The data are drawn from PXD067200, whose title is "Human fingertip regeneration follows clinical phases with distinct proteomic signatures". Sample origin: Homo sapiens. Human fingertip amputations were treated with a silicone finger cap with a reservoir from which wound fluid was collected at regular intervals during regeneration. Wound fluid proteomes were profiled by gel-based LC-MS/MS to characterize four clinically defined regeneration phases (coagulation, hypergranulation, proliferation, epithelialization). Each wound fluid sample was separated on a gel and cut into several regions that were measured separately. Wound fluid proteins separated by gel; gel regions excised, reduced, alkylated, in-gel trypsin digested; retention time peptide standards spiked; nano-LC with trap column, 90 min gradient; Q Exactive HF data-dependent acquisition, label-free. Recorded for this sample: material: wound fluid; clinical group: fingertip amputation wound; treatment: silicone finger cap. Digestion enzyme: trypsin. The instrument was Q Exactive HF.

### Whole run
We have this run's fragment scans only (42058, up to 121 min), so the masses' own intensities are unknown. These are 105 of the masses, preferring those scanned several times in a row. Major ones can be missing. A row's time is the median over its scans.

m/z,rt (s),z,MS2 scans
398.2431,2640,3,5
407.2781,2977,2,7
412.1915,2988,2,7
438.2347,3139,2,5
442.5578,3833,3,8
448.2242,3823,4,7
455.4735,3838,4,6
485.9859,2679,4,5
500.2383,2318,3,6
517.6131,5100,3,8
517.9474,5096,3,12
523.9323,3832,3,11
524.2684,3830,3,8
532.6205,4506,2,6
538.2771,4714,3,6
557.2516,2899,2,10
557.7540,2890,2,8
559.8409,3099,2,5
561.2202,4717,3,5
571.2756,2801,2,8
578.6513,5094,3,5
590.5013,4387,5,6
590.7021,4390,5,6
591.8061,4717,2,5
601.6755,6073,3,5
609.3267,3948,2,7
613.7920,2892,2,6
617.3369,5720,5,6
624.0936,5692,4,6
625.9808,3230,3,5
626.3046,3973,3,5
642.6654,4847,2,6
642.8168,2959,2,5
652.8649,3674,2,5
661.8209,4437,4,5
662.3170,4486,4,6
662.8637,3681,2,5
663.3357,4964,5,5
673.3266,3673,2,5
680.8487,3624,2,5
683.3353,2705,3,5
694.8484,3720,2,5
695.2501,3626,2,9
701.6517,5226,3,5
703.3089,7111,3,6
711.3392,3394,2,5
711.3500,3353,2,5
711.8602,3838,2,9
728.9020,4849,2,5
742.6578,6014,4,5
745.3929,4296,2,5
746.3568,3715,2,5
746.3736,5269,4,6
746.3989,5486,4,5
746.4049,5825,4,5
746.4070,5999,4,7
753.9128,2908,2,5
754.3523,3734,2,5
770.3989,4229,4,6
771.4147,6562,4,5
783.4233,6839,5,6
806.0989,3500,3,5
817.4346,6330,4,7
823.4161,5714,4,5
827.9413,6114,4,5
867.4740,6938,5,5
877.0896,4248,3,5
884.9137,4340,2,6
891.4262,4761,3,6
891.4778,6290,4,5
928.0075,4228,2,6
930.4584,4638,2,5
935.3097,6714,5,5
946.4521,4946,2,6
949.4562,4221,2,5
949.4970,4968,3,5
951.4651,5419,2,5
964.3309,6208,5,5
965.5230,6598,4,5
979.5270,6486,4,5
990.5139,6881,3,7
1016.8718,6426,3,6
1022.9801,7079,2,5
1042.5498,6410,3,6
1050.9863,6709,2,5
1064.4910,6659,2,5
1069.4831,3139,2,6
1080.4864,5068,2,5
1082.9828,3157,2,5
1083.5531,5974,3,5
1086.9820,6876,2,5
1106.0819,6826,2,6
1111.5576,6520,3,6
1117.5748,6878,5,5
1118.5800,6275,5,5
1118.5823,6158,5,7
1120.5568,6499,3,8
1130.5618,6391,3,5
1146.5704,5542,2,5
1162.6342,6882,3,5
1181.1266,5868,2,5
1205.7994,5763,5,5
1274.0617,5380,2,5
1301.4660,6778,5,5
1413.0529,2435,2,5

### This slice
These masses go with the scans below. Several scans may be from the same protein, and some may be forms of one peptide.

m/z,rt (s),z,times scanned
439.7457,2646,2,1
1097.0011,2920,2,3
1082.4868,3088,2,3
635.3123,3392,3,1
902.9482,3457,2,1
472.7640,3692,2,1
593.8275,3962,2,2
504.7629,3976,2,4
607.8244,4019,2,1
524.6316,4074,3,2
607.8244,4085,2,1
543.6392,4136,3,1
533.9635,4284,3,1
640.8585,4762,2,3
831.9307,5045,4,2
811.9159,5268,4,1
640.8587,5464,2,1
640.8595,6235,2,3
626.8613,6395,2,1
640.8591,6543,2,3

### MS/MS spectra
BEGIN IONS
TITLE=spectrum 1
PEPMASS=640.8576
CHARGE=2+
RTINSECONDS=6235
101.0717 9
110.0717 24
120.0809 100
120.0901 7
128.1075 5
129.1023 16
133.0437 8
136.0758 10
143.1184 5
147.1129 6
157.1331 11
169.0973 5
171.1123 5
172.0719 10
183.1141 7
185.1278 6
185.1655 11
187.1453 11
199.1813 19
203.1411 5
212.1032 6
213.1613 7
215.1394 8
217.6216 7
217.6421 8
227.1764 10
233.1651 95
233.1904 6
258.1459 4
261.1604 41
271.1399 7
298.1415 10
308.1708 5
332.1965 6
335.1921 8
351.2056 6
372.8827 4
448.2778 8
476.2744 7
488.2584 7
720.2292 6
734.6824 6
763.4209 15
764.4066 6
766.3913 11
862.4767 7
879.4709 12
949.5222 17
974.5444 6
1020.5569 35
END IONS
Best match: FLASVS[Formyl]TVLTSK (prob. 50%); else FLASVST[Formyl]VLTSK (prob. 35%)
Same sequence; the site is what is uncertain.
Source protein: Hemoglobin subunit alpha (HBA1, P69905) (or a close relative)
Peak annotations (first sequence): 120.08 (immonium F), 129.10 (y1-H2O), 147.11 (y1), 157.13 (int LA-CO), 185.13 (int LA), 185.17 (int VL-CO), 187.15 (int LT-CO), 213.16 (int VL), 215.14 (int LT), 233.17 (a2), 258.15 (int ASV), 261.16 (b2), 332.20 (b3), 335.19 (y3), 448.28 (y4), 763.42 (y7), 949.52 (y9), 1020.56 (y10)

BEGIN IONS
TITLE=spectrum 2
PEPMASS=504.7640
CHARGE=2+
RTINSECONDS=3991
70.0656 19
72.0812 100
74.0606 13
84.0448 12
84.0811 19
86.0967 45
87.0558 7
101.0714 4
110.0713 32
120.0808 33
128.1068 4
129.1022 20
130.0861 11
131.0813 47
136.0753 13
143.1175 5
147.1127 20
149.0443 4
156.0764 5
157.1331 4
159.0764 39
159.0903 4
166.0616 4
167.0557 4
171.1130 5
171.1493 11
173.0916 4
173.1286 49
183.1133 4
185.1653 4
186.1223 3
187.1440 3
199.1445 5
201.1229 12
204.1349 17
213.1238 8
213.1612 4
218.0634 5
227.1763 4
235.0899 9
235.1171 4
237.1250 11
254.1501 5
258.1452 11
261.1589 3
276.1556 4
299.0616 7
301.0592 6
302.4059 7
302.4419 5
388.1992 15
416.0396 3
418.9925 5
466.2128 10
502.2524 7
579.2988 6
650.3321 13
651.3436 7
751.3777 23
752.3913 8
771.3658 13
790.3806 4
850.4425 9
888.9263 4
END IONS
Best match: KETATTTEK (prob. 80%)
Source protein: Proteoglycan 4 (PRG4, Q92954), if the peptide is right
Peak annotations: 74.06 (immonium T), 84.04 (immonium E-H2O), 84.08 (immonium K-NH3), 129.10 (y1-H2O), 130.09 (y1-NH3), 147.11 (y1), 258.15 (b2), 276.16 (y2), 579.30 (y5), 650.33 (y6), 751.38 (y7)

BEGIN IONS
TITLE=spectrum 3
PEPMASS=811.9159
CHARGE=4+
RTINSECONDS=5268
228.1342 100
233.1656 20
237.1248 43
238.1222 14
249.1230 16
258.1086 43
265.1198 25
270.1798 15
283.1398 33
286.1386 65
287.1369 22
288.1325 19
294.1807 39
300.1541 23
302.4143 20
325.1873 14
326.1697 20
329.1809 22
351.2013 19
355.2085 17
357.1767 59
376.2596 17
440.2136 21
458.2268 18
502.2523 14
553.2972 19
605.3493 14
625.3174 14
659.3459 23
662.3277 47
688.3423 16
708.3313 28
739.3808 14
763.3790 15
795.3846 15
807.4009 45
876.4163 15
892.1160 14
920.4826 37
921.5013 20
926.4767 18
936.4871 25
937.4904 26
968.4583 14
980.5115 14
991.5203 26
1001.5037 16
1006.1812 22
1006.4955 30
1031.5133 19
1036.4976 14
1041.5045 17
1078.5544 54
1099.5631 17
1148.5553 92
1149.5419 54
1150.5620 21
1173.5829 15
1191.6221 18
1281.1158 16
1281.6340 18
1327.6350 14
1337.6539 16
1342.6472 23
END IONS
Best match: NIETIINTFHQ[Deamidated]YSVKLGHPDTLNQGEFK (prob. 45%); else NIETIINTFHQYSVKLGHPDTLNQGEFK at M+1 (prob. 20%); else NIETIIN[Deamidated]TFHQYSVKLGHPDTLNQGEFK (prob. 15%)
Source protein: Protein S100-A9 (S100A9, P06702)
Peak annotations (first sequence): 228.13 (b2), 294.18 (y2), 329.18 (a3), 357.18 (b3), 440.21 (b4-H2O), 458.23 (b4), 553.30 (b5-H2O), 807.40 (p-H2O 4+), 892.12 (y23 3+), 936.49 (y8), 937.49 (y8 M+1), 980.51 (b17 2+), 1006.50 (y26 3+), 1031.51 (y18 2+), 1148.56 (y10), 1173.58 (y20 2+), 1281.12 (y22 2+), 1337.65 (y23 2+), 1342.65 (y12)

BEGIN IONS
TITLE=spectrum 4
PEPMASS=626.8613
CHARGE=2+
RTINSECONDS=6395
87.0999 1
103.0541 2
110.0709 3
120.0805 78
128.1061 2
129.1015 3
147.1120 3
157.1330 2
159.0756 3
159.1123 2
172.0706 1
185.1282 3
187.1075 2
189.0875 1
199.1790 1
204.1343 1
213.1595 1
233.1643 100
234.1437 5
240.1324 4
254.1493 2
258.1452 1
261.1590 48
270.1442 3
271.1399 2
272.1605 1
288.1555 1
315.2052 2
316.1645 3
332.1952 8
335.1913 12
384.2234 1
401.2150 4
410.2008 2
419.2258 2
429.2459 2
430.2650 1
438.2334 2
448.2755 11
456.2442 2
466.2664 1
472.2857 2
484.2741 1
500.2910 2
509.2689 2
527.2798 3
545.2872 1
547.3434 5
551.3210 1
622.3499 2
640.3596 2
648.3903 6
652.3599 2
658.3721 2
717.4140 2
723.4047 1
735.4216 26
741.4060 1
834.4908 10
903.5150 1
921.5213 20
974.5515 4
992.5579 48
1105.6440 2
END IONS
Best match: FLASVSTVLTSK (prob. 99%)
Source protein: Hemoglobin subunit alpha (HBA1, P69905) (or a close relative)
Peak annotations: 120.08 (immonium F), 129.10 (y1-H2O), 147.11 (y1), 157.13 (int LA-CO), 159.08 (int AS), 159.11 (int SV-CO), 185.13 (int LA), 187.11 (int SV), 189.09 (int ST), 213.16 (int VL), 233.16 (a2), 234.14 (y2), 240.13 (int ASV-H2O), 254.15 (int LAS-H2O), 258.15 (int ASV), 261.16 (b2), 270.14 (int VST-H2O), 272.16 (int LAS), 288.16 (int VST), 332.20 (b3), 335.19 (y3), 401.22 (b4-H2O), 419.23 (b4), 430.27 (y4-H2O), 448.28 (y4), 547.34 (y5), 648.39 (y6), 717.41 (y7-H2O), 735.42 (y7), 834.49 (y8), 903.52 (y9-H2O), 921.52 (y9), 974.55 (y10-H2O), 992.56 (y10), 1105.64 (y11)

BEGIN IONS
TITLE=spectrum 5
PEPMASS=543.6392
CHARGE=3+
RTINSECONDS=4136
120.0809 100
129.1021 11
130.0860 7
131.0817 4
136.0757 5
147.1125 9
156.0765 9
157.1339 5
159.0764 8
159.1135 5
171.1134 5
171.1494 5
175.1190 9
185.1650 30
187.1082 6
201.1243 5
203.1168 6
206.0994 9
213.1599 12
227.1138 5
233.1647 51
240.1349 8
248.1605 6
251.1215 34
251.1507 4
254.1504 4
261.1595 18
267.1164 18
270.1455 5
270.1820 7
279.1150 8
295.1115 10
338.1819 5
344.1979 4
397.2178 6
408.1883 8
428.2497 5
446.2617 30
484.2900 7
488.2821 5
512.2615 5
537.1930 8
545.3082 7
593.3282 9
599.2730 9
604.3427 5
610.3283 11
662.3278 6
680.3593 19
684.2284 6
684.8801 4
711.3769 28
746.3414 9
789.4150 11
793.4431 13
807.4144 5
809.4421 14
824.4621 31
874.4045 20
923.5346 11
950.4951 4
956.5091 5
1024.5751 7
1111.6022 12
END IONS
Compared with scan 4, the neutral mass is about 376.19 Da heavier. Shared peaks include scan 4's b2. Shifted by that mass: scan 4's y2 to 610.33 (y4 here), y3 to 711.38 (y5 here), y4 to 824.46 (y6 here), y5 to 923.53 (y7 here), y6 to 1024.58 (y8 here).
Best match: FLASVSTVLTSK[Carbamidomethyl]YR (prob. 75%)
Source protein: Hemoglobin subunit alpha (HBA1, P69905) (or a close relative), if the peptide is right
Peak annotations: 120.08 (immonium F), 136.08 (immonium Y), 175.12 (y1), 233.16 (a2), 261.16 (b2), 338.18 (y2), 610.33 (y4), 684.88 (y12 2+), 711.38 (y5), 824.46 (y6), 923.53 (y7), 1024.58 (y8), 1111.60 (y9)

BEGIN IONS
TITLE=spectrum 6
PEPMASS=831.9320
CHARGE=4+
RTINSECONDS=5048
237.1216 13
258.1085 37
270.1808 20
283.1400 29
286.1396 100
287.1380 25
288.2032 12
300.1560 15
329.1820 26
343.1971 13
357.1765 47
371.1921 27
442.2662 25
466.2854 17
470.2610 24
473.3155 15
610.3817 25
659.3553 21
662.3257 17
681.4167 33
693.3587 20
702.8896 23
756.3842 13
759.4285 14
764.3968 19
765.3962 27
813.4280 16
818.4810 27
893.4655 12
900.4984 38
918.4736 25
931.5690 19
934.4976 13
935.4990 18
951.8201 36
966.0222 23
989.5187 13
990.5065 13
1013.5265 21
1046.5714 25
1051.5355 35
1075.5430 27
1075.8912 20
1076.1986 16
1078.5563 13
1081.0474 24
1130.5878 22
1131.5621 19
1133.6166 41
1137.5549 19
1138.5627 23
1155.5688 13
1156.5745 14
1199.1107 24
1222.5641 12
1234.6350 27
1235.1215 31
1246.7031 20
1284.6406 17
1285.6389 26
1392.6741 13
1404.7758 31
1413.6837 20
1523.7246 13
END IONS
Best match: ASVALEDVAVNFTREEWALLGPC[Carbamidomethyl]QKNLYK at M+3 (prob. 45%)
Source protein: Zinc finger protein 443 (ZNF443, Q9Y2A4) (or a close relative), if the peptide is right
Peak annotations: 329.18 (b4), 442.27 (b5), 702.89 (y12 2+), 813.43 (y28 4+), 1051.54 (b19 2+), 1404.78 (y12)

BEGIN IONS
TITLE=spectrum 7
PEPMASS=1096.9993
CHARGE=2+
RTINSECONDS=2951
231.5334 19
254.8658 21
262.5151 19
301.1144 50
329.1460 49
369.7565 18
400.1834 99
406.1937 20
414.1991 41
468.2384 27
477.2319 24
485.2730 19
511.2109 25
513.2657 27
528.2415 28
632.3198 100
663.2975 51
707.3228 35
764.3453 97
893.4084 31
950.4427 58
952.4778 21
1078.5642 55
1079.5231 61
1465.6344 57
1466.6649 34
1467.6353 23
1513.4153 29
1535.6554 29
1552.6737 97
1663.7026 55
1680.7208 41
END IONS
Best match: VDNALQSGNSQESVTE[Carbamidomethyl]QDSK (prob. 20%); else VDNALQSGNSQESVTEQD[Carbamidomethyl]SK (prob. 15%)
Same sequence; the site is what is uncertain.
Source protein: Immunoglobulin kappa light chain (P0DOX7) (or a close relative), if the peptide is right
Peak annotations (first sequence): 301.11 (int DNA), 329.15 (b3), 400.18 (b4), 414.20 (int DNAL), 477.23 (y4), 485.27 (a5), 513.27 (b5), 663.30 (y5), 764.35 (y6), 950.44 (y8), 1465.63 (y13), 1535.66 (y14-NH3), 1552.67 (y14), 1663.70 (y15-NH3), 1680.72 (y15)

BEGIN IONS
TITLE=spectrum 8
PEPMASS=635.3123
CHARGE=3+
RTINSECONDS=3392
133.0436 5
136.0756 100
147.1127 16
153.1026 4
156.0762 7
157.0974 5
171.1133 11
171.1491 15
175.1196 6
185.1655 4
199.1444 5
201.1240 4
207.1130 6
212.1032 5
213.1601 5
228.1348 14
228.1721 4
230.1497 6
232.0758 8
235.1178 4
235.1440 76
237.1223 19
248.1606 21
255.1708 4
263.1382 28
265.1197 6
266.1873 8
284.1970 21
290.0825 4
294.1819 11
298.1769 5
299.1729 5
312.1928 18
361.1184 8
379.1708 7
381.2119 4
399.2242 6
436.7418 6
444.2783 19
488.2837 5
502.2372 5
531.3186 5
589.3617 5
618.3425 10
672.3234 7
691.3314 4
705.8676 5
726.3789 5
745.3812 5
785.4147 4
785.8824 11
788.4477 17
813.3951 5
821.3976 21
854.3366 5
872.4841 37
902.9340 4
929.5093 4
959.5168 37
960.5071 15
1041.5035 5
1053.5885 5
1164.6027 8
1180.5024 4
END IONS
Best match: VYAC[Carbamidomethyl]EVT[Formyl]HQGLSSPVTK (prob. 85%)
Source protein: Immunoglobulin kappa light chain (P0DOX7) (or a close relative)
Peak annotations: 133.04 (immonium C(cam)), 136.08 (immonium Y), 147.11 (y1), 171.11 (int GL), 201.12 (int LS), 230.15 (y2-H2O), 232.08 (int AC[Carbamidomethyl]), 235.14 (a2), 248.16 (y2), 263.14 (b2), 290.08 (int C[Carbamidomethyl]E), 298.18 (int PVT), 299.17 (int QGL), 361.12 (int AC[Carbamidomethyl]E), 444.28 (y4), 531.32 (y5), 618.34 (y6), 705.87 (y13 2+), 785.88 (y14 2+), 788.45 (y8), 821.40 (y15 2+), 902.93 (y16 2+), 1053.59 (y10), 1164.60 (y11-H2O)

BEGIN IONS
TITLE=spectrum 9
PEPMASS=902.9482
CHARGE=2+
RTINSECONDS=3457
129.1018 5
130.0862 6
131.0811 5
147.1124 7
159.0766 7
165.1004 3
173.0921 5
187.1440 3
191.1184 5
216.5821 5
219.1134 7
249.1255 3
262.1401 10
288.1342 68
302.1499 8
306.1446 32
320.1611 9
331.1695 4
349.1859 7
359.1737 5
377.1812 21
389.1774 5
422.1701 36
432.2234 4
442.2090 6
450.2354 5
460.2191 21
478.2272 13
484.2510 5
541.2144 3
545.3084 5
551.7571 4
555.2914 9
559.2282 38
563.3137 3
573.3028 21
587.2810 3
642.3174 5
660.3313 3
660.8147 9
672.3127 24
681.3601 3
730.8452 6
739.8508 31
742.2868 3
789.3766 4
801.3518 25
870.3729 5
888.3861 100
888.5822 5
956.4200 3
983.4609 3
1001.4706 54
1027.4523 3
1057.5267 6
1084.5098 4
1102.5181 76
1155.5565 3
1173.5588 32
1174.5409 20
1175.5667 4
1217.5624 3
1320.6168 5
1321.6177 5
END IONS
Best match: DLKGTFAALSELHC[Carbamidomethyl]DK (prob. 99%)
Source protein: Hemoglobin subunit beta (HBB, P02070, Bos taurus) (or a close relative), a common contaminant
Peak annotations: 129.10 (y1-H2O), 130.09 (y1-NH3), 147.11 (y1), 262.14 (y2), 288.13 (int GTF-H2O), 302.15 (int TFA-H2O), 306.14 (int GTF), 320.16 (int TFA), 377.18 (int GTFA), 422.17 (y3), 541.21 (y4-H2O), 559.23 (y4), 672.31 (y5), 801.35 (y6), 870.37 (y7-H2O), 888.39 (y7), 983.46 (y8-H2O), 1001.47 (y8)

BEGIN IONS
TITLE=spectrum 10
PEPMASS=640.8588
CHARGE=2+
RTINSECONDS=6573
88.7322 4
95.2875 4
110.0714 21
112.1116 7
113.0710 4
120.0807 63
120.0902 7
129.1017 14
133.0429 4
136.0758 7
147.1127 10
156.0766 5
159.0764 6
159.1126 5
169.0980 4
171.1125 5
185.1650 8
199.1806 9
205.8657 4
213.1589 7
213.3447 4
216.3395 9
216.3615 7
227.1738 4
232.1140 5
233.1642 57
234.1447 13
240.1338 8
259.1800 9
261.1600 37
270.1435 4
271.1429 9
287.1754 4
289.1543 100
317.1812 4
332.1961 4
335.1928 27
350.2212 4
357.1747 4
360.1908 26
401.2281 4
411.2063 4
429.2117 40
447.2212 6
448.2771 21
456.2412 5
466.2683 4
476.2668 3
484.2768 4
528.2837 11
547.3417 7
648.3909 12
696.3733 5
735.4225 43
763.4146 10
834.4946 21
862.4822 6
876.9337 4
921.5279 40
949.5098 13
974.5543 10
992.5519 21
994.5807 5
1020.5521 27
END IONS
Compared with scan 4, the neutral mass is about 27.99 Da heavier. The peaks in common include that scan's y3, y4, y5, y6, y7, y8, y9 and y10. Moved by the same mass: that scan's b2 to 289.15, b3 to 360.19, b4 to 447.22.
Best match: [Formyl]-FLASVSTVLTSK (prob. 80%)
Source protein: Hemoglobin subunit alpha (HBA1, P69905) (or a close relative), if the peptide is right
Peak annotations: 120.08 (immonium F), 129.10 (y1-H2O), 147.11 (y1), 159.08 (int AS), 185.17 (int VL-CO), 213.16 (int VL), 234.14 (y2), 261.16 (a2), 271.14 (b2-H2O), 289.15 (b2), 317.18 (y3-H2O), 332.20 (a3), 335.19 (y3), 360.19 (b3), 429.21 (b4-H2O), 447.22 (b4), 448.28 (y4), 528.28 (b5-H2O), 547.34 (y5), 648.39 (y6), 735.42 (y7), 834.49 (y8), 921.53 (y9), 974.55 (y10-H2O), 992.55 (y10)

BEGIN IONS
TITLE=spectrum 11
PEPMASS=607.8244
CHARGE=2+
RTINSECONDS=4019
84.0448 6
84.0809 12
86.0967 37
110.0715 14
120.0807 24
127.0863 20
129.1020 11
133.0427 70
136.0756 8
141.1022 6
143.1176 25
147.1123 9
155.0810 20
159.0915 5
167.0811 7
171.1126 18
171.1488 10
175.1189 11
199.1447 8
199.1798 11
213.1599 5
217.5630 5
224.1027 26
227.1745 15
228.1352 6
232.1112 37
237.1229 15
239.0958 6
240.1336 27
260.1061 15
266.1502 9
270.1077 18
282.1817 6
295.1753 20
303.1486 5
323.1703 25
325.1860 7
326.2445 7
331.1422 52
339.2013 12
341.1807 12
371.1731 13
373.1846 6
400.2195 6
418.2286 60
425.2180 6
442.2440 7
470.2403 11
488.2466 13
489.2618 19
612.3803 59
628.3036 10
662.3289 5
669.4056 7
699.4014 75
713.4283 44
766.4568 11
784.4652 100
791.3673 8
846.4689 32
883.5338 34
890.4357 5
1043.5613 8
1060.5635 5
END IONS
Best match: GPS[Formyl]VFPLAPSSK (prob. 80%)
Source protein: Immunoglobulin gamma-1 heavy chain (P0DOX5) (or a close relative), if the peptide is right
Peak annotations: 84.08 (immonium K-NH3), 86.10 (immonium L/I), 120.08 (immonium F), 127.09 (a2), 129.10 (y1-H2O), 147.11 (y1), 155.08 (b2), 270.11 (b3), 282.18 (int PLA), 400.22 (y4-H2O), 418.23 (y4), 489.26 (y5), 699.40 (y7), 846.47 (y8), 1060.56 (y10)

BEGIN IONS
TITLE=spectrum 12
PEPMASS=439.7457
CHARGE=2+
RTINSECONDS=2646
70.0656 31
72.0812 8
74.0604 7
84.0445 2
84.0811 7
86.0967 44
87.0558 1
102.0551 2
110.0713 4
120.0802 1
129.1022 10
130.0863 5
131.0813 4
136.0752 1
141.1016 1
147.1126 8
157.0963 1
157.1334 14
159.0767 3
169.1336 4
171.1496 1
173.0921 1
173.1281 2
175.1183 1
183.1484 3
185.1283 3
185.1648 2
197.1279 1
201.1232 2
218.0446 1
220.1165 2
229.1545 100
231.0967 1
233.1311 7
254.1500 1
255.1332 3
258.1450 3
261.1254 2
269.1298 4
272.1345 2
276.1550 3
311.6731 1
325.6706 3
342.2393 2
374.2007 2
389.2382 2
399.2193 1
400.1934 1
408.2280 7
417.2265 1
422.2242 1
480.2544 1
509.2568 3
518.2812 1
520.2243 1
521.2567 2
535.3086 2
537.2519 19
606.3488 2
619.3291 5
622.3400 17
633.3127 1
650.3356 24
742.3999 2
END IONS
Best match: DRQHLPL (prob. 85%)
Source protein: Fibrinogen alpha chain (FGA, P02671)
Peak annotations: 70.07 (immonium P), 84.04 (immonium Q-NH3), 86.10 (immonium L/I), 110.07 (immonium H), 229.15 (y2), 269.13 (b4 2+), 272.13 (b2), 325.67 (b5 2+), 342.24 (y3), 374.20 (b6 2+), 400.19 (b3), 422.22 (int RQH), 509.26 (a4), 520.22 (b4-NH3), 535.31 (int RQHL), 537.25 (b4), 622.34 (a5), 633.31 (b5-NH3), 650.34 (b5)

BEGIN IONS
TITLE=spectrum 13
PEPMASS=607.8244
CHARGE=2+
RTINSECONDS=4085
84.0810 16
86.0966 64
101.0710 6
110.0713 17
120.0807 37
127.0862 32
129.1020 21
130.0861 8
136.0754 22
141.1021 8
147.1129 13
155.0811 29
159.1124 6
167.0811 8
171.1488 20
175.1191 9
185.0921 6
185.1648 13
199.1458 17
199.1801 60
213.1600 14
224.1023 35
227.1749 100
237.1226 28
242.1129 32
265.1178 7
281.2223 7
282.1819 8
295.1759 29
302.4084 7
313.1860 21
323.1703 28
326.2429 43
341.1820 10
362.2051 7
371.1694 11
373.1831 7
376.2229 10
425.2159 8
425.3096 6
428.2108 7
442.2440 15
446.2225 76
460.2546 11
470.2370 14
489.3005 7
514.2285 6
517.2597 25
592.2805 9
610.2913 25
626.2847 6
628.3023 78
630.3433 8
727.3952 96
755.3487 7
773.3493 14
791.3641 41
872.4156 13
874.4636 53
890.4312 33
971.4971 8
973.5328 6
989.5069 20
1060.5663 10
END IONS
Best match: GPSVFPLAPSS[Formyl]K (prob. 45%); else GPSVFPLAPS[Formyl]SK (prob. 45%)
Same sequence; the site is what is uncertain.
Source protein: Immunoglobulin gamma-1 heavy chain (P0DOX5) (or a close relative)
Peak annotations (first sequence): 84.08 (immonium K-NH3), 86.10 (immonium L/I), 120.08 (immonium F), 127.09 (a2), 129.10 (y1-H2O), 130.09 (y1-NH3), 147.11 (y1), 155.08 (b2), 167.08 (int PS-H2O), 185.09 (int PS), 224.10 (b3-H2O), 242.11 (b3), 282.18 (int PLA), 313.19 (a4), 323.17 (b4-H2O), 341.18 (b4), 428.21 (y4-H2O), 446.22 (y4), 470.24 (b5-H2O), 517.26 (y5), 630.34 (y6), 727.40 (y7), 874.46 (y8), 973.53 (y9), 1060.57 (y10)

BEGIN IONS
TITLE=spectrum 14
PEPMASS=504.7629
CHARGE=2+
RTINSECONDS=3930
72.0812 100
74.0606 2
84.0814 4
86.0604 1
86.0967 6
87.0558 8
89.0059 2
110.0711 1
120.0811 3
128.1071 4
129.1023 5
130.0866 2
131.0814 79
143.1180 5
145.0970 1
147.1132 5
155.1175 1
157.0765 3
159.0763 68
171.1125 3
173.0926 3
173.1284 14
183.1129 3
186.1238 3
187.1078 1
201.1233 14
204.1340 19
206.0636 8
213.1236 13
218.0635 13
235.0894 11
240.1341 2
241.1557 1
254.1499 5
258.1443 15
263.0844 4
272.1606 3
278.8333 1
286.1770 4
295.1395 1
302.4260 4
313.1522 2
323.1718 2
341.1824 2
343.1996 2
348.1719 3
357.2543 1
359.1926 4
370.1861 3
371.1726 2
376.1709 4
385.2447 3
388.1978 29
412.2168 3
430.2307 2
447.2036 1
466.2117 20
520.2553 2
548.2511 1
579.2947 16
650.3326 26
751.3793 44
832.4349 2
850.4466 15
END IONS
Best match: KETATTTEK (prob. 95%)
Source protein: Proteoglycan 4 (PRG4, Q92954)
Peak annotations: 74.06 (immonium T), 84.08 (immonium K-NH3), 129.10 (y1-H2O), 130.09 (y1-NH3), 147.11 (y1), 240.13 (b2-H2O), 258.14 (b2), 341.18 (b3-H2O), 359.19 (b3), 412.22 (b4-H2O), 430.23 (b4), 579.29 (y5), 650.33 (y6), 751.38 (y7)

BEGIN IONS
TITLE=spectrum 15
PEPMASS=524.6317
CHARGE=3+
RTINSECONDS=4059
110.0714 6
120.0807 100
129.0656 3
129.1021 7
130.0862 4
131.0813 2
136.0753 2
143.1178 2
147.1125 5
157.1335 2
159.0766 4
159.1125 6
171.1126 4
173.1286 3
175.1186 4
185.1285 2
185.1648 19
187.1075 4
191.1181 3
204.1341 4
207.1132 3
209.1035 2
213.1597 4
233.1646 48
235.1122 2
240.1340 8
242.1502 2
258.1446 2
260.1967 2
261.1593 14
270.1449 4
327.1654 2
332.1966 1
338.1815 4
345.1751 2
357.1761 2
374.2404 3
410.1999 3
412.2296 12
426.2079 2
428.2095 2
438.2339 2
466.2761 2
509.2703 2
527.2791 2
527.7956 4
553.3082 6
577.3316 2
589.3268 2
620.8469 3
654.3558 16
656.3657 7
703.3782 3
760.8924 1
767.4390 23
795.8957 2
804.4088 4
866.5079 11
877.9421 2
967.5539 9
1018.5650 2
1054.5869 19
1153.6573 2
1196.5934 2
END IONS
Compared with scan 4, the neutral mass is about 319.17 Da heavier. Recurring here: that scan's b2 and b3. Shifted by that mass: scan 4's y1 to 466.28 (y3 here), y2 to 553.31 (y4 here), y3 to 654.36 (y5 here), y4 to 767.44 (y6 here), y5 to 866.51 (y7 here).
Best match: FLASVSTVLTSKYR (prob. 99%)
Source protein: Hemoglobin subunit alpha (HBA1, P69905) (or a close relative)
Peak annotations: 120.08 (immonium F), 131.08 (int AS-CO), 136.08 (immonium Y), 157.13 (int LA-CO), 159.08 (int AS), 159.11 (int SV-CO), 175.12 (y1), 185.13 (int LA), 185.16 (int VL-CO), 187.11 (int SV), 213.16 (int VL), 233.16 (a2), 240.13 (int ASV-H2O), 258.14 (int ASV), 261.16 (b2), 332.20 (b3), 338.18 (y2), 345.18 (int ASVS), 466.28 (y3), 527.80 (y9 2+), 553.31 (y4), 577.33 (y10 2+), 620.85 (y11 2+), 654.36 (y5), 656.37 (y12 2+), 767.44 (y6), 866.51 (y7), 967.55 (y8), 1054.59 (y9), 1153.66 (y10)

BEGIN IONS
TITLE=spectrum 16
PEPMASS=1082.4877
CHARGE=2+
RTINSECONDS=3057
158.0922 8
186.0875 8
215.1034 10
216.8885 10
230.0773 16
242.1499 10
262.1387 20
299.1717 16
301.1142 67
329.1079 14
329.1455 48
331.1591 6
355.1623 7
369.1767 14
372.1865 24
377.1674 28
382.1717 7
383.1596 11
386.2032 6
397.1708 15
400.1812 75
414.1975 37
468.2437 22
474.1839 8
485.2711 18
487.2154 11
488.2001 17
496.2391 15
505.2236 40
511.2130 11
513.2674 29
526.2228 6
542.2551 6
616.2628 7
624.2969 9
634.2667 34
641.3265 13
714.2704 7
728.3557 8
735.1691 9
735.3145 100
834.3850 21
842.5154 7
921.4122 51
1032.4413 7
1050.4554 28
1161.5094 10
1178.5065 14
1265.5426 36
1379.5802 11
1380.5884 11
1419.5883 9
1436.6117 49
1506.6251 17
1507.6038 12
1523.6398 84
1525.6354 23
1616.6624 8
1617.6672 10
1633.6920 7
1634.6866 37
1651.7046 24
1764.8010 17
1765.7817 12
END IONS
Best match: VDNALQSGNSQESVTEQDS[Formyl]K (prob. 90%)
Source protein: Immunoglobulin kappa light chain (P0DOX7) (or a close relative)
Peak annotations: 158.09 (int NA-CO), 186.09 (int NA), 215.10 (b2), 230.08 (int DN), 242.15 (int LQ), 262.14 (y2), 299.17 (int NAL), 301.11 (int DNA), 329.15 (b3), 372.19 (a4), 377.17 (y3), 382.17 (b4-H2O), 383.16 (b4-NH3), 386.20 (int LQSG), 400.18 (b4), 414.20 (int DNAL), 474.18 (int TEQD), 485.27 (a5), 487.22 (y4-H2O), 488.20 (y4-NH3), 496.24 (b5-NH3), 505.22 (y4), 513.27 (b5), 616.26 (y5-H2O), 624.30 (b6-NH3), 634.27 (y5), 641.33 (b6), 728.36 (b7), 735.31 (y6), 834.39 (y7), 921.41 (y8), 1032.44 (y9-H2O), 1050.46 (y9), 1178.51 (y10), 1265.54 (y11), 1379.58 (y12), 1380.59 (y12 M+1), 1419.59 (y13-NH3), 1436.61 (y13), 1506.63 (y14-NH3), 1523.64 (y14), 1633.69 (y15-H2O), 1634.69 (y15-NH3), 1651.70 (y15), 1764.80 (y16)

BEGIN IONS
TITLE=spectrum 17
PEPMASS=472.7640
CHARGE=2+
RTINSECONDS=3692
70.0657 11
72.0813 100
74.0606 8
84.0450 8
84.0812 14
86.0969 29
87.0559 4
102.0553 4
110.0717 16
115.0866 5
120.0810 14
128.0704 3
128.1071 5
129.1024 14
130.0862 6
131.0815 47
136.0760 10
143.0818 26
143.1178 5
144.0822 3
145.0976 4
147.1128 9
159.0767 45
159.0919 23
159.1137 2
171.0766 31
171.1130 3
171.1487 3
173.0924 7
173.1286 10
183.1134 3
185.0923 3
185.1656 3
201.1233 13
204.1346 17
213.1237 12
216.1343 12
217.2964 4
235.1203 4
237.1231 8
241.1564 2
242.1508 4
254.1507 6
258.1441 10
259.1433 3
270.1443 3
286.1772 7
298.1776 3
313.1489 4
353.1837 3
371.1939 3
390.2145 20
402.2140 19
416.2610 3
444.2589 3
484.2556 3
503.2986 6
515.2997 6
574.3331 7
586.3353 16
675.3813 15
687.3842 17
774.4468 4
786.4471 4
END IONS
Best match: not identified

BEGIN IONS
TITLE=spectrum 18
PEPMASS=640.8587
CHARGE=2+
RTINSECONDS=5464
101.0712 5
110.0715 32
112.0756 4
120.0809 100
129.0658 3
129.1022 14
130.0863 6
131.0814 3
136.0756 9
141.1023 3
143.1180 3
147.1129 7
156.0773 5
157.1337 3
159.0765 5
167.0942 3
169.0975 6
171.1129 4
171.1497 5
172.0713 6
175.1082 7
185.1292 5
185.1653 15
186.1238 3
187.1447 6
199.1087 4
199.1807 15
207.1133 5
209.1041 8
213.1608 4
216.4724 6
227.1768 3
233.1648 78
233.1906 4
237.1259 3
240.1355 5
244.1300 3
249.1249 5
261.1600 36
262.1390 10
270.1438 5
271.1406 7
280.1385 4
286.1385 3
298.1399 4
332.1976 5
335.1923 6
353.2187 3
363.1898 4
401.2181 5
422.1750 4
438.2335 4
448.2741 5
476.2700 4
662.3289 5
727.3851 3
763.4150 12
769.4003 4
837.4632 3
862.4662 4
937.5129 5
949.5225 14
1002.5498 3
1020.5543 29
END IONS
Compared with scan 4, the neutral mass is about 27.99 Da heavier. The peaks in common include scan 4's b2, b3 and y1. Moved by the same mass: that scan's y2 to 262.14, y3 to 363.19, y4 to 476.27, y7 to 763.42, y9 to 949.52.
Best match: FLASVSTVLTS[Formyl]K (prob. 85%)
Source protein: Hemoglobin subunit alpha (HBA1, P69905) (or a close relative)
Peak annotations: 120.08 (immonium F), 129.10 (y1-H2O), 130.09 (y1-NH3), 131.08 (int AS-CO), 147.11 (y1), 157.13 (int LA-CO), 159.08 (int AS), 185.13 (int LA), 185.17 (int VL-CO), 213.16 (int VL), 233.16 (a2), 244.13 (y2-H2O), 261.16 (b2), 262.14 (y2), 332.20 (b3), 363.19 (y3), 401.22 (b4-H2O), 476.27 (y4), 763.42 (y7), 949.52 (y9), 1002.55 (y10-H2O), 1020.55 (y10)

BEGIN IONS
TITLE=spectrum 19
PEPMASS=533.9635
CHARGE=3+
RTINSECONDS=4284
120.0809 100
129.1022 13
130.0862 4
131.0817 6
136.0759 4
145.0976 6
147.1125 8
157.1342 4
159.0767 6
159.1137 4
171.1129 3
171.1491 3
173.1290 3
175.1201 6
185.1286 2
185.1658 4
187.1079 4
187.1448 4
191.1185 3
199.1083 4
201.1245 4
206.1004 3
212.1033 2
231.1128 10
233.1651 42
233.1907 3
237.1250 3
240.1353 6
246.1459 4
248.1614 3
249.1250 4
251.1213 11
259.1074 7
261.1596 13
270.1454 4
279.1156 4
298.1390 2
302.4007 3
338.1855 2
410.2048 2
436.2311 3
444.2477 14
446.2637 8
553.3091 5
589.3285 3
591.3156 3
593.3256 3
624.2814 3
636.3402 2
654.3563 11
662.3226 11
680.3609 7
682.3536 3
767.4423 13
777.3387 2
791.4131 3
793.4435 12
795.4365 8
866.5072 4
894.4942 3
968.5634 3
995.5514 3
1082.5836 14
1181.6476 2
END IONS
Against scan 15, this peptide measures about 28.00 Da heavier. The peaks in common include that scan's b2, y1, y2, y4, y5, y6 and y7. Shifted by that mass: that scan's y8 to 995.55, y9 to 1082.58, y10 to 1181.65.
Best match: FLASVST[Formyl]VLTSKYR (prob. 80%); else FLASVS[Formyl]TVLTSKYR (prob. 10%)
Same sequence; the site is what is uncertain.
Source protein: Hemoglobin subunit alpha (HBA1, P69905) (or a close relative)
Peak annotations (first sequence): 120.08 (immonium F), 131.08 (int AS-CO), 136.08 (immonium Y), 157.13 (int LA-CO), 159.08 (int AS), 159.11 (int SV-CO), 175.12 (y1), 185.13 (int LA), 187.11 (int SV), 233.17 (a2), 261.16 (b2), 338.19 (y2), 553.31 (y4), 636.34 (y5-H2O), 654.36 (y5), 767.44 (y6), 866.51 (y7), 995.55 (y8), 1082.58 (y9), 1181.65 (y10)

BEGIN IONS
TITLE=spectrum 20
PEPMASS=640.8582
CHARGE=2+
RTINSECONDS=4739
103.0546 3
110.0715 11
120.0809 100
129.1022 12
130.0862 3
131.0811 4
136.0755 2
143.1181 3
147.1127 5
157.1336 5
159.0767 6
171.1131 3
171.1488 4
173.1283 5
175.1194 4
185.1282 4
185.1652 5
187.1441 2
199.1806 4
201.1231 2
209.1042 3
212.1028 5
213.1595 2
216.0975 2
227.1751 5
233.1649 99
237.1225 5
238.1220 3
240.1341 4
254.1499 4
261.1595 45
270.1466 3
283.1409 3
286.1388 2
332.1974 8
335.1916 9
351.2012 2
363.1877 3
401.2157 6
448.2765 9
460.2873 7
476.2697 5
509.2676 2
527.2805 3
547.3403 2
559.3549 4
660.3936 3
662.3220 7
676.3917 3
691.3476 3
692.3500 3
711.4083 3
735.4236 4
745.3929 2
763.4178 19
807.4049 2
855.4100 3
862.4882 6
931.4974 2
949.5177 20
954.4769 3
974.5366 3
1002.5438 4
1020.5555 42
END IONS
Same precursor as scan 18, but 12 min earlier. A modification may sit on another residue here, which would move the fragments between the two sites. Recurring here: scan 18's b2, b3, y1, y7, y9 and y10.
Best match: FLASVST[Formyl]VLTSK (prob. 70%); else FLASVS[Formyl]TVLTSK (prob. 10%)
Same sequence; the site is what is uncertain.
Source protein: Hemoglobin subunit alpha (HBA1, P69905) (or a close relative), if the peptide is right
Peak annotations (first sequence): 120.08 (immonium F), 129.10 (y1-H2O), 130.09 (y1-NH3), 131.08 (int AS-CO), 147.11 (y1), 157.13 (int LA-CO), 159.08 (int AS), 185.13 (int LA), 185.17 (int VL-CO), 213.16 (int VL), 233.16 (a2), 261.16 (b2), 332.20 (b3), 335.19 (y3), 401.22 (b4-H2O), 448.28 (y4), 547.34 (y5), 676.39 (y6), 763.42 (y7), 862.49 (y8), 949.52 (y9), 1002.54 (y10-H2O), 1020.56 (y10)

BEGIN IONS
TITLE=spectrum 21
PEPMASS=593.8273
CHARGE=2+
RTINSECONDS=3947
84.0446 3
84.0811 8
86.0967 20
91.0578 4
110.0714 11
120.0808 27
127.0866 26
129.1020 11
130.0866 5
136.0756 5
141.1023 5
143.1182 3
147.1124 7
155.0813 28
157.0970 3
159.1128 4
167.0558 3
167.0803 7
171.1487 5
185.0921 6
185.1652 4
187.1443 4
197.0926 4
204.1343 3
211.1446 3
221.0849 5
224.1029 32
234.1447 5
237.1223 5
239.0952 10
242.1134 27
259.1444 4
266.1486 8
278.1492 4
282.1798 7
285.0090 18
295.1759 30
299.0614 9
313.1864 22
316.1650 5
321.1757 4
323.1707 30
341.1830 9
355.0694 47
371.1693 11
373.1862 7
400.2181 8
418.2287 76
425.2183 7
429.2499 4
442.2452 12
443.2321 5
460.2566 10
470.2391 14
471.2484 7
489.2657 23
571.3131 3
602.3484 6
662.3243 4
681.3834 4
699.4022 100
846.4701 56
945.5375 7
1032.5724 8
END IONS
Best match: GPSVFPLAPSSK (prob. 99%)
Source protein: Immunoglobulin gamma-1 heavy chain (P0DOX5) (or a close relative)
Peak annotations: 84.08 (immonium K-NH3), 86.10 (immonium L/I), 120.08 (immonium F), 127.09 (a2), 129.10 (y1-H2O), 130.09 (y1-NH3), 147.11 (y1), 155.08 (b2), 157.10 (int PS-CO), 167.08 (int PS-H2O), 185.09 (int PS), 211.14 (int PL), 224.10 (b3-H2O), 234.14 (y2), 242.11 (b3), 282.18 (int PLA), 313.19 (a4), 321.18 (y3), 323.17 (b4-H2O), 341.18 (b4), 400.22 (y4-H2O), 418.23 (y4), 429.25 (int FPLA), 470.24 (b5-H2O), 489.27 (y5), 602.35 (y6), 699.40 (y7), 846.47 (y8), 945.54 (y9), 1032.57 (y10)

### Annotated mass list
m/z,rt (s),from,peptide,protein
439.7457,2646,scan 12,DRQHLPL,FGA
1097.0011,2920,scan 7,VDNALQSGNSQESVTE[Carbamidomethyl]QDSK (only a guess),"Immunoglobulin kappa light chain (P0DOX7) (or a close relative), if the peptide is right"
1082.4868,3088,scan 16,VDNALQSGNSQESVTEQDS[Formyl]K,Immunoglobulin kappa light chain (P0DOX7) (or a close relative)
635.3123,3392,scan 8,VYAC[Carbamidomethyl]EVT[Formyl]HQGLSSPVTK,Immunoglobulin kappa light chain (P0DOX7) (or a close relative)
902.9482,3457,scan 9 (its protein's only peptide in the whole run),DLKGTFAALSELHC[Carbamidomethyl]DK,"HBB of Bos taurus (or a close relative), a contaminant (rests on one peptide)"
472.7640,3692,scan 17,not assigned,-
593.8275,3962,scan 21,GPSVFPLAPSSK,Immunoglobulin gamma-1 heavy chain (P0DOX5) (or a close relative)
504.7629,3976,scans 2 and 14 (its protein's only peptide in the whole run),KETATTTEK,PRG4 (rests on one peptide)
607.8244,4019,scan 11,GPS[Formyl]VFPLAPSSK (uncertain),"Immunoglobulin gamma-1 heavy chain (P0DOX5) (or a close relative), if the peptide is right"
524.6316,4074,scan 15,FLASVSTVLTSKYR,HBA1 (or a close relative)
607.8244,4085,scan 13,GPSVFPLAPSS[Formyl]K (site uncertain),Immunoglobulin gamma-1 heavy chain (P0DOX5) (or a close relative)
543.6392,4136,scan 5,FLASVSTVLTSK[Carbamidomethyl]YR (uncertain),"HBA1 (or a close relative), if the peptide is right"
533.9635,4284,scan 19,FLASVST[Formyl]VLTSKYR (site uncertain),HBA1 (or a close relative)
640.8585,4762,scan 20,FLASVST[Formyl]VLTSK (uncertain),"HBA1 (or a close relative), if the peptide is right"
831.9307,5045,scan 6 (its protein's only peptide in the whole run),ASVALEDVAVNFTREEWALLGPC[Carbamidomethyl]QKNLYK at M+3 (only a guess),"ZNF443 (or a close relative), if the peptide is right (rests on one peptide)"
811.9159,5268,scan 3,NIETIINTFHQ[Deamidated]YSVKLGHPDTLNQGEFK (modification uncertain),S100A9
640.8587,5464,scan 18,FLASVSTVLTS[Formyl]K,HBA1 (or a close relative)
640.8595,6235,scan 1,FLASVS[Formyl]TVLTSK (site uncertain),HBA1 (or a close relative)
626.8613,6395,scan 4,FLASVSTVLTSK,HBA1 (or a close relative)
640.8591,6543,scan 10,[Formyl]-FLASVSTVLTSK (uncertain),"HBA1 (or a close relative), if the peptide is right"

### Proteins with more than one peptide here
- Scans 1, 4, 15, 18 and 19: 2 peptides of Hemoglobin subunit alpha (HBA1, P69905). These scans cover residues 129-142 of its 142 residues. Scans 5, 10 and 20 may belong here too.
- Scans 8 and 16: 2 peptides of Immunoglobulin kappa light chain (P0DOX7). These scans cover residues 150-169 and 191-207 of its 214 residues. Each could also come from a close relative. Scan 7 may belong here too.